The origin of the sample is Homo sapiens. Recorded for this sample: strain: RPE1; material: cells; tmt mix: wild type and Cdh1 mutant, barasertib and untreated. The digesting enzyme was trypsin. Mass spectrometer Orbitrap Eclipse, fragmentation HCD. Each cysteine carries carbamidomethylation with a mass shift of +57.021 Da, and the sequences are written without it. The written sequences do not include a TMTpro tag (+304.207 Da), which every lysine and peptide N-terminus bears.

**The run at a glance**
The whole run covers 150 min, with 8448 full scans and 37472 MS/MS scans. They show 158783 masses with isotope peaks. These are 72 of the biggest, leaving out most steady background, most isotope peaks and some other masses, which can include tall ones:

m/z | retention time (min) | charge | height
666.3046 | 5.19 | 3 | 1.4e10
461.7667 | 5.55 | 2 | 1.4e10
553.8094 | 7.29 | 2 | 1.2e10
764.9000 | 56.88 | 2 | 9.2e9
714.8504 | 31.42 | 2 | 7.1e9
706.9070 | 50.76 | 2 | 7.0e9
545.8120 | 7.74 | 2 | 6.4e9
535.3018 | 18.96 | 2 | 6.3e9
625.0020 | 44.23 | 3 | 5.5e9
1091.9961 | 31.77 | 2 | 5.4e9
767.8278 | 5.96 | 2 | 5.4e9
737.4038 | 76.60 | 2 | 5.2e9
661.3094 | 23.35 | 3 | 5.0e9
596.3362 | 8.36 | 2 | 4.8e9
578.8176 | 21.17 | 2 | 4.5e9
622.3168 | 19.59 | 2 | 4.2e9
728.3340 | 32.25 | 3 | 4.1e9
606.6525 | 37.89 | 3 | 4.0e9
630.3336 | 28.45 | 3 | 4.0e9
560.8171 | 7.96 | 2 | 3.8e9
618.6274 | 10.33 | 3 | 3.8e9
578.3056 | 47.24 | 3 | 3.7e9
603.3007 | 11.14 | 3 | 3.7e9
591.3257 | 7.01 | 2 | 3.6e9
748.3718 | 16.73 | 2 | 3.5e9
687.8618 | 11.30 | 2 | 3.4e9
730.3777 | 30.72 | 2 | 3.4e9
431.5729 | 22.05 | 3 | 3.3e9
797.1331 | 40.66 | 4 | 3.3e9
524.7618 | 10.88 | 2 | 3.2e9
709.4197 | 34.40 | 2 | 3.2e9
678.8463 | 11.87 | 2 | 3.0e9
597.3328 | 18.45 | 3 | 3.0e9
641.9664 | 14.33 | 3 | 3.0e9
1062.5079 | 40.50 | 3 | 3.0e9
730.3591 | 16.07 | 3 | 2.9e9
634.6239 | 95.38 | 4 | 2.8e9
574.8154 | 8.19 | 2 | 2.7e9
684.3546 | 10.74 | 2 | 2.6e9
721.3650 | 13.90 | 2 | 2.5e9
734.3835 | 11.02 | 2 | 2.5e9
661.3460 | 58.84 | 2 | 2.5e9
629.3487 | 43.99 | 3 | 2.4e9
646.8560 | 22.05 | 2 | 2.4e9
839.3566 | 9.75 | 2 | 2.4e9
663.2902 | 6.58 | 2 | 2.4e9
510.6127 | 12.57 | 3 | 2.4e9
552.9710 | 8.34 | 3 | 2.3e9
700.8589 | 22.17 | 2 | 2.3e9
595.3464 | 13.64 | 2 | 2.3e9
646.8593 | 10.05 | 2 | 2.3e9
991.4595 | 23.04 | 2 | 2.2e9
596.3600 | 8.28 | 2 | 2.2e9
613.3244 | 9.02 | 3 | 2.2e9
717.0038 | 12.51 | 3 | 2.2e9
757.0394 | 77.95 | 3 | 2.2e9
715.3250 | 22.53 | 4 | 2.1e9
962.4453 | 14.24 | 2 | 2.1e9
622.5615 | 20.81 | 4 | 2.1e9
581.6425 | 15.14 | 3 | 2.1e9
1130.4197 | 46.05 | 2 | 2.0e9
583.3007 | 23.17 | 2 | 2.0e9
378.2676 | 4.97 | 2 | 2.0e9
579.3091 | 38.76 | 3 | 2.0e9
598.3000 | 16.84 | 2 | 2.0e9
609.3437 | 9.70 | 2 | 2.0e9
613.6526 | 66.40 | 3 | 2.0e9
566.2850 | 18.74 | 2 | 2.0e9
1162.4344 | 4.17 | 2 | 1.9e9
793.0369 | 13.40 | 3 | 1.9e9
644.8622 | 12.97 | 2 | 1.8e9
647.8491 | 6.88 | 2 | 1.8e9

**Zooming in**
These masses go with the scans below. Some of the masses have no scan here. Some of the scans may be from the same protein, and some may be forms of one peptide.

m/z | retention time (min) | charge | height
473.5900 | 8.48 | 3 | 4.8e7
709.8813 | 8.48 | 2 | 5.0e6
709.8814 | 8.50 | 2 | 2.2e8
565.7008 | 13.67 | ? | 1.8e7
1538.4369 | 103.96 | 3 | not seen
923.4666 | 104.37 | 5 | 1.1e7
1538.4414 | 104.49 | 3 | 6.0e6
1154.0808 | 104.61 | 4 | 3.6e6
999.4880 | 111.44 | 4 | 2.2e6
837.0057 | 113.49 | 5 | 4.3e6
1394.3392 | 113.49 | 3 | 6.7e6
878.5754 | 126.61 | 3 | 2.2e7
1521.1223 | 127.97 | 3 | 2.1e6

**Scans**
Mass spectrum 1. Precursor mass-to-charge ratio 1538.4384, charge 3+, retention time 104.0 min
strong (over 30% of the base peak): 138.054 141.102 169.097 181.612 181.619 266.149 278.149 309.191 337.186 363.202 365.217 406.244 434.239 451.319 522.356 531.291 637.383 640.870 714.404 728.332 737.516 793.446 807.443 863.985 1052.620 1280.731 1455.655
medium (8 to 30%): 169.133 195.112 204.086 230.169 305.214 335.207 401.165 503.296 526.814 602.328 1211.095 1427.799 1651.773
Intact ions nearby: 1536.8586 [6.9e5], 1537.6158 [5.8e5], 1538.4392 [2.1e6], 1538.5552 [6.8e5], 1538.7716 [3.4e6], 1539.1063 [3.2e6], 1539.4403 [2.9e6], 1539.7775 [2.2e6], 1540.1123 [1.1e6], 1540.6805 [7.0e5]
Labelled peaks: 451.319 = y1 +K, 522.356 = y2 +A, 637.383 = y3 +D, 1455.655 = y10, 728.332 = y10++, 1651.773 = y12 +PV, 1211.095 = y21++, 737.516 = b1 +K, 1052.620 = b4 +AED, 526.814 = b4++, 1280.731 = b6 +LD, 640.870 = b6++, 1427.799 = b7 +F, 714.404 = b7++, 807.443 = b8++ +W, 863.985 = b9++ +L, 141.102 = internal PA-CO, 169.097 = internal PA, 195.112 = internal PP, 266.149 = internal PPA, 337.186 = internal PAPA, 363.202 = internal PPPA, 365.217 = internal PAPV, 401.165 = internal PSTD, 434.239 = internal PPAPA, 531.291 = internal PPPAPA, 305.214 = whole tag
Candidates, best first:
- KAEDLDFWLSTT(ph)PPPAPAPAPAPVPSTDECEDAK, moderate, 65%
- KAEDLDFWLST(ph)TPPPAPAPAPAPVPSTDECEDAK, very weak, 10%
- KAEDLDFWLS(ph)TTPPPAPAPAPAPVPSTDECEDAK, very weak, 10%
Localization is not certain.
From: Isoform 2 of AP-3 complex subunit delta-1 (AP3D1, O14617-2)

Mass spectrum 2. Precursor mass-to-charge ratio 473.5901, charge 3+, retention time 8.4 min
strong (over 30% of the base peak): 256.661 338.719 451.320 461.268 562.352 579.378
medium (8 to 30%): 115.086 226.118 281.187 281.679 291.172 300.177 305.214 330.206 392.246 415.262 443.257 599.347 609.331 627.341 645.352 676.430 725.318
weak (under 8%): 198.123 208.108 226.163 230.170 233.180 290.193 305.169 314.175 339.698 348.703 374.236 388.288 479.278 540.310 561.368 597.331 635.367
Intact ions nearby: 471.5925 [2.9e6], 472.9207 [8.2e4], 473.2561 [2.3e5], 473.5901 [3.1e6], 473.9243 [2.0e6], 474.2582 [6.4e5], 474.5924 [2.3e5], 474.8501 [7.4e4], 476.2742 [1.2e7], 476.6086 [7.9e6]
Labelled peaks: 451.320 = y1 +K, 226.163 = y1++, 579.378 = y2 +Q, 290.193 = y2++, 676.430 = y3 +P, 338.719 = y3++, 392.246 = b1 +S, 561.368 = y2-H2O, 562.352 = y2-NH3, 281.679 = y2-NH3++, 330.206 = y3-NH3++, 461.268 = b2-H3PO4, 645.352 = b4-H3PO4, 725.318 = b4-H2O, 198.123 = internal PQ-CO, 226.118 = internal PQ, 305.214 = whole tag
Candidates, best first:
- SS(ph)PSPQK, strong, 90%
- SSPS(ph)PQK, very weak, 10%
Localization is not certain.
From: Isoform 2 of AP-3 complex subunit delta-1 (AP3D1, O14617-2) (or a close relative)

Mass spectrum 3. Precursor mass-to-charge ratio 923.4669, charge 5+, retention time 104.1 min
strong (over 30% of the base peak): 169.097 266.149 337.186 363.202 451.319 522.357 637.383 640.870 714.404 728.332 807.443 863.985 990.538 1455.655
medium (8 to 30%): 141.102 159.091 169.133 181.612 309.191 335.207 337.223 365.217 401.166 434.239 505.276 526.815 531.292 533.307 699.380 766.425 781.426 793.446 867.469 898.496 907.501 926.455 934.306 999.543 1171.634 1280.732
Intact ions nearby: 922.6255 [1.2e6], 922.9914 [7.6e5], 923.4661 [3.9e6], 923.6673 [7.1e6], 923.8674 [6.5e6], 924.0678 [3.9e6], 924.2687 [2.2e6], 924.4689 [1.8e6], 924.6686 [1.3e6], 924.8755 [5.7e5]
Labelled peaks: 451.319 = y1 +K, 522.357 = y2 +A, 637.383 = y3 +D, 766.425 = y4 +E, 926.455 = y5 +C, 1455.655 = y10, 728.332 = y10++, 526.815 = b4++, 1280.732 = b6 +LD, 640.870 = b6++, 714.404 = b7++ +F, 807.443 = b8++ +W, 863.985 = b9++ +L, 907.501 = b10++ +S, 898.496 = b10-H2O++, 999.543 = b12-H3PO4++, 141.102 = internal PA-CO, 169.097 = internal PA, 266.149 = internal PPA, 337.186 = internal PAPA, 363.202 = internal PPPA, 365.217 = internal PAPV, 401.166 = internal PSTD, 434.239 = internal PPAPA, 505.276 = internal PAPAPA, 531.292 = internal PPPAPA, 533.307 = internal PAPAPV, 159.091 = immonium W
Candidates, best first:
- KAEDLDFWLSTT(ph)PPPAPAPAPAPVPSTDECEDAK, weak, 60%
- KAEDLDFWLS(ph)TTPPPAPAPAPAPVPSTDECEDAK, very weak, 15%
- KAEDLDFWLST(ph)TPPPAPAPAPAPVPSTDECEDAK, very weak, 15%
Localization is not certain.
From: Isoform 2 of AP-3 complex subunit delta-1 (AP3D1, O14617-2)

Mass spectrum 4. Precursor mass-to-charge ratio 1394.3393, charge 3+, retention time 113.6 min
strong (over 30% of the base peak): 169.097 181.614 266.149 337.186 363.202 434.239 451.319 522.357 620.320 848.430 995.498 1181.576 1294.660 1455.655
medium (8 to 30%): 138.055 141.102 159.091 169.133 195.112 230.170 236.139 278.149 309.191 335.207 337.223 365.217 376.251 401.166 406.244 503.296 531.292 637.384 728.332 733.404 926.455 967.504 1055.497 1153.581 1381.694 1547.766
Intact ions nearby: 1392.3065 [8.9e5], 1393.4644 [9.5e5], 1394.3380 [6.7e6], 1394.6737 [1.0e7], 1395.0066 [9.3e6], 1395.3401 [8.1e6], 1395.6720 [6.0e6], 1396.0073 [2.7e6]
Labelled peaks: 451.319 = y1 +K, 522.357 = y2 +A, 637.384 = y3 +D, 926.455 = y5 +CE, 1055.497 = y6 +E, 1455.655 = y10, 728.332 = y10++, 376.251 = b1 +A, 620.320 = b3 +ED, 733.404 = b4 +L, 848.430 = b5 +D, 995.498 = b6 +F, 1181.576 = b7 +W, 1294.660 = b8 +L, 1381.694 = b9 +S, 967.504 = a6, 1153.581 = a7, 141.102 = internal PA-CO, 169.097 = internal PA, 195.112 = internal PP, 266.149 = internal PPA, 337.186 = internal PAPA, 363.202 = internal PPPA, 365.217 = internal PAPV, 401.166 = internal PSTD, 434.239 = internal PPAPA, 531.292 = internal PPPAPA, 159.091 = immonium W
Candidates, best first:
- AEDLDFWLSTT(ph)PPPAPAPAPAPVPSTDECEDAK, moderate, 80%
- AEDLDFWLST(ph)TPPPAPAPAPAPVPSTDECEDAK, very weak, 10%
Localization is not certain.
From: Isoform 2 of AP-3 complex subunit delta-1 (AP3D1, O14617-2)

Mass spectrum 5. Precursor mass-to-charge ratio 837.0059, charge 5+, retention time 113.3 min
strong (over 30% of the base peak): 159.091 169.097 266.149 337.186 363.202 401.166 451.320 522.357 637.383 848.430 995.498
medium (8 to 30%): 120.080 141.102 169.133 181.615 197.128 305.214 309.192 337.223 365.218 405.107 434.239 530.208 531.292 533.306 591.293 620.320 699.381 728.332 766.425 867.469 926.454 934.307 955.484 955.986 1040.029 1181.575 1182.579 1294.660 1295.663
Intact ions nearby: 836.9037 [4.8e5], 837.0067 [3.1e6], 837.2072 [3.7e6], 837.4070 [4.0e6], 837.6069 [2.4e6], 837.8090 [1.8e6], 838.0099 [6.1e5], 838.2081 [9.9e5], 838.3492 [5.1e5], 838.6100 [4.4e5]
Labelled peaks: 451.320 = y1 +K, 522.357 = y2 +A, 637.383 = y3 +D, 766.425 = y4 +E, 926.454 = y5 +C, 728.332 = y10++, 620.320 = b3 +AED, 848.430 = b5 +LD, 995.498 = b6 +F, 1181.575 = b7 +W, 1294.660 = b8 +L, 141.102 = internal PA-CO, 169.097 = internal PA, 169.133 = internal PV-CO, 197.128 = internal PV, 266.149 = internal PPA, 337.186 = internal PAPA, 363.202 = internal PPPA, 365.218 = internal PAPV, 401.166 = internal PSTD, 405.107 = internal DEC, 434.239 = internal PPAPA, 530.208 = internal PSTDE, 531.292 = internal PPPAPA, 533.306 = internal PAPAPV, 120.080 = immonium F, 159.091 = immonium W, 305.214 = whole tag, 1182.579 = b7 isotope, 1295.663 = b8 isotope
Candidates, best first:
- AEDLDFWLSTT(ph)PPPAPAPAPAPVPSTDECEDAK, weak, 55%
- AEDLDFWLS(ph)TTPPPAPAPAPAPVPSTDECEDAK, very weak, 20%
- AEDLDFWLST(ph)TPPPAPAPAPAPVPSTDECEDAK, very weak, 10%
Localization is not certain.
From: Isoform 2 of AP-3 complex subunit delta-1 (AP3D1, O14617-2)

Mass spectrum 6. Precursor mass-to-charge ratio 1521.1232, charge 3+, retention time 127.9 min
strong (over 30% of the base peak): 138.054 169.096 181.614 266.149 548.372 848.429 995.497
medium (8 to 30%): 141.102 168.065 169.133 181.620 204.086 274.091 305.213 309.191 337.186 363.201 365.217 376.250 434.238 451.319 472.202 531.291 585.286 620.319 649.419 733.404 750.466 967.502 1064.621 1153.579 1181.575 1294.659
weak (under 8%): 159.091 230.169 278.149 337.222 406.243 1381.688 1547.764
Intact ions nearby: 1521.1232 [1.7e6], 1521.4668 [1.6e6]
Labelled peaks: 451.319 = y1 +K, 548.372 = y2 +P, 649.419 = y3 +T, 750.466 = y4 +T, 1064.621 = y7 +NTV, 376.250 = b1 +A, 620.319 = b3 +ED, 733.404 = b4 +L, 848.429 = b5 +D, 995.497 = b6 +F, 1181.575 = b7 +W, 1294.659 = b8 +L, 1381.688 = b9 +S, 967.502 = a6, 1153.579 = a7, 141.102 = internal PA-CO, 169.096 = internal PA, 266.149 = internal PPA, 337.186 = internal PAPA, 363.201 = internal PPPA, 365.217 = internal PAPV, 434.238 = internal PPAPA, 472.202 = internal PSTGE, 531.291 = internal PPPAPA, 585.286 = internal PSTGEL, 159.091 = immonium W, 305.213 = whole tag
Candidates, best first:
- AEDLDFWLSTTPPPAPAPAPAPVPSTGELS(ph)VNTVTTPK picked at isotope +1, very weak, 35%
- AEDLDFWLSTT(ph)PPPAPAPAPAPVPSTGELSVNTVTTPK picked at isotope +1, very weak, 30%
- AEDLDFWLSTTPPPAPAPAPAPVPS(ph)TGELSVNTVTTPK picked at isotope +1, very weak, 10%
Localization is not certain.
From: a variant or close relative of Isoform 2 of AP-3 complex subunit delta-1 (AP3D1, O14617-2), if the peptide is right

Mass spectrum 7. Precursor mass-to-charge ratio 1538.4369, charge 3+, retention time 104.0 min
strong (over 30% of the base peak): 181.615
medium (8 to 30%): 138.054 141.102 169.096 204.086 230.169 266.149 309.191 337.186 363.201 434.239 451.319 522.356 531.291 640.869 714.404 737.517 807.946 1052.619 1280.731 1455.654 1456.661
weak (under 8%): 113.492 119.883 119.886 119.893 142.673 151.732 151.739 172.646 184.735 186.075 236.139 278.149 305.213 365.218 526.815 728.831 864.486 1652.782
Labelled peaks: 451.319 = y1 +K, 522.356 = y2 +A, 1455.654 = y10, 737.517 = b1 +K, 1052.619 = b4 +AED, 526.815 = b4++, 1280.731 = b6 +LD, 640.869 = b6++, 714.404 = b7++ +F, 305.213 = whole tag, 1456.661 = y10 isotope
Candidates, best first:
- KAEDLDFWLSTT(ph)PPPAPAPAPAPVPSTDECEDAK, very weak, 35%
- KAEDLDFWLS(ph)TTPPPAPAPAPAPVPSTDECEDAK, very weak, 15%
- KAEDLDFWLST(ph)TPPPAPAPAPAPVPSTDECEDAK, very weak, 10%
Localization is not certain.
From: Isoform 2 of AP-3 complex subunit delta-1 (AP3D1, O14617-2), if the peptide is right

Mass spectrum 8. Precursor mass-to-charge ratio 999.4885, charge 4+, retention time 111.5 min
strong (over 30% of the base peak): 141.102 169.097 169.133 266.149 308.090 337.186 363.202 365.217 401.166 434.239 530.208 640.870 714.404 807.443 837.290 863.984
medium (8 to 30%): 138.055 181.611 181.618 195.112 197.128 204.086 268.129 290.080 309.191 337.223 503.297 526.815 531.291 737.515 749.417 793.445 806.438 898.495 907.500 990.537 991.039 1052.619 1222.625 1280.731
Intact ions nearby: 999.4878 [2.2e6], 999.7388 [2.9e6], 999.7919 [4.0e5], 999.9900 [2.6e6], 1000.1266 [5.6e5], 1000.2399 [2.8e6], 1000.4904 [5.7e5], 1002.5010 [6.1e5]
Labelled peaks: 308.090 = y2 +CE, 837.290 = y7, 737.515 = b1 +K, 1052.619 = b4 +AED, 526.815 = b4++, 1280.731 = b6 +LD, 640.870 = b6++, 714.404 = b7++ +F, 807.443 = b8++ +W, 863.984 = b9++ +L, 907.500 = b10++ +S, 290.080 = y2-H2O, 898.495 = b10-H2O++, 141.102 = internal PA-CO, 169.097 = internal PA, 169.133 = internal PV-CO, 195.112 = internal PP, 197.128 = internal PV, 266.149 = internal PPA, 337.186 = internal PAPA, 363.202 = internal PPPA, 365.217 = internal PAPV, 401.166 = internal PSTD, 434.239 = internal PPAPA, 530.208 = internal PSTDE, 531.291 = internal PPPAPA
Candidates, best first:
- KAEDLDFWLSTT(ph)PPPAPAPAPAPVPSTDECE, weak, 60%
- KAEDLDFWLS(ph)TTPPPAPAPAPAPVPSTDECE, very weak, 15%
- KAEDLDFWLST(ph)TPPPAPAPAPAPVPSTDECE, very weak, 10%
Localization is not certain.
From: Isoform 2 of AP-3 complex subunit delta-1 (AP3D1, O14617-2)

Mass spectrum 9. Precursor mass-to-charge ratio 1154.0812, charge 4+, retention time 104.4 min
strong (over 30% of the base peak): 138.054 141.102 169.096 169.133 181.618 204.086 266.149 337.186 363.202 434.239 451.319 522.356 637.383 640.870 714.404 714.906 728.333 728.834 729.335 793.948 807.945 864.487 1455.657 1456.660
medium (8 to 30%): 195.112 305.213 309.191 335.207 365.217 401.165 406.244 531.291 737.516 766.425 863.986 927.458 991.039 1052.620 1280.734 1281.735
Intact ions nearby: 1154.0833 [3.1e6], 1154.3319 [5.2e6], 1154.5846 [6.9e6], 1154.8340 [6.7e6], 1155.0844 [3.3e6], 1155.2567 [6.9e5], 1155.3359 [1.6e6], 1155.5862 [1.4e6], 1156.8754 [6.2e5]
Labelled peaks: 451.319 = y1 +K, 522.356 = y2 +A, 637.383 = y3 +D, 766.425 = y4 +E, 1455.657 = y10, 728.333 = y10++, 737.516 = b1 +K, 1052.620 = b4 +AED, 1280.734 = b6 +LD, 640.870 = b6++, 714.404 = b7++ +F, 863.986 = b9++ +WL, 266.149 = internal PPA, 337.186 = internal PAPA, 363.202 = internal PPPA, 365.217 = internal PAPV, 401.165 = internal PSTD, 434.239 = internal PPAPA, 531.291 = internal PPPAPA, 305.213 = whole tag, 714.906 = b7++ isotope, 728.834 = y10++ isotope, 729.335 = y10++ 2nd isotope, 864.487 = b9++ isotope, 1281.735 = b6 isotope, 1456.660 = y10 isotope
Candidates, best first:
- KAEDLDFWLSTT(ph)PPPAPAPAPAPVPSTDECEDAK, weak, 55%
- KAEDLDFWLS(ph)TTPPPAPAPAPAPVPSTDECEDAK, very weak, 20%
- KAEDLDFWLST(ph)TPPPAPAPAPAPVPSTDECEDAK, very weak, 10%
Localization is not certain.
From: Isoform 2 of AP-3 complex subunit delta-1 (AP3D1, O14617-2)

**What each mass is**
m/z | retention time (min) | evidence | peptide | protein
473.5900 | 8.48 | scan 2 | SS(ph)PSPQK (site uncertain) | AP3D1 (or a close relative)
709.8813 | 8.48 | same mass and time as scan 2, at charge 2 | SS(ph)PSPQK (site uncertain) | AP3D1 (or a close relative)
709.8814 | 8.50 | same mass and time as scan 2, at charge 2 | SS(ph)PSPQK (site uncertain) | AP3D1 (or a close relative)
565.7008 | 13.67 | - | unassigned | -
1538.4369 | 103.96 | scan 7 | KAEDLDFWLSTT(ph)PPPAPAPAPAPVPSTDECEDAK (only a guess) | AP3D1, if the peptide is right
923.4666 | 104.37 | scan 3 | KAEDLDFWLSTT(ph)PPPAPAPAPAPVPSTDECEDAK (site uncertain) | AP3D1
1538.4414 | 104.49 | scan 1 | KAEDLDFWLSTT(ph)PPPAPAPAPAPVPSTDECEDAK (site uncertain) | AP3D1
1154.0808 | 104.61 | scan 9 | KAEDLDFWLSTT(ph)PPPAPAPAPAPVPSTDECEDAK (site uncertain) | AP3D1
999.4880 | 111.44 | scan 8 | KAEDLDFWLSTT(ph)PPPAPAPAPAPVPSTDECE (site uncertain) | AP3D1
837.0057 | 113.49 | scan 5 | AEDLDFWLSTT(ph)PPPAPAPAPAPVPSTDECEDAK (site uncertain) | AP3D1
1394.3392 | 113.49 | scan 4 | AEDLDFWLSTT(ph)PPPAPAPAPAPVPSTDECEDAK (site uncertain) | AP3D1
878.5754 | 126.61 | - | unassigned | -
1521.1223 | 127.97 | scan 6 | AEDLDFWLSTTPPPAPAPAPAPVPSTGELS(ph)VNTVTTPK picked at isotope +1 (only a guess) | a variant or close relative of AP3D1, if the peptide is right

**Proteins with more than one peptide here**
- Scans 1, 2, 3, 4, 5, 8 and 9: 4 peptides of Isoform 2 of AP-3 complex subunit delta-1 (AP3D1, O14617-2). These scans cover residues 594-600 and 776-809 of its 1112 residues. 1 of the peptides could also come from a close relative. Scans 6 and 7 may belong here too.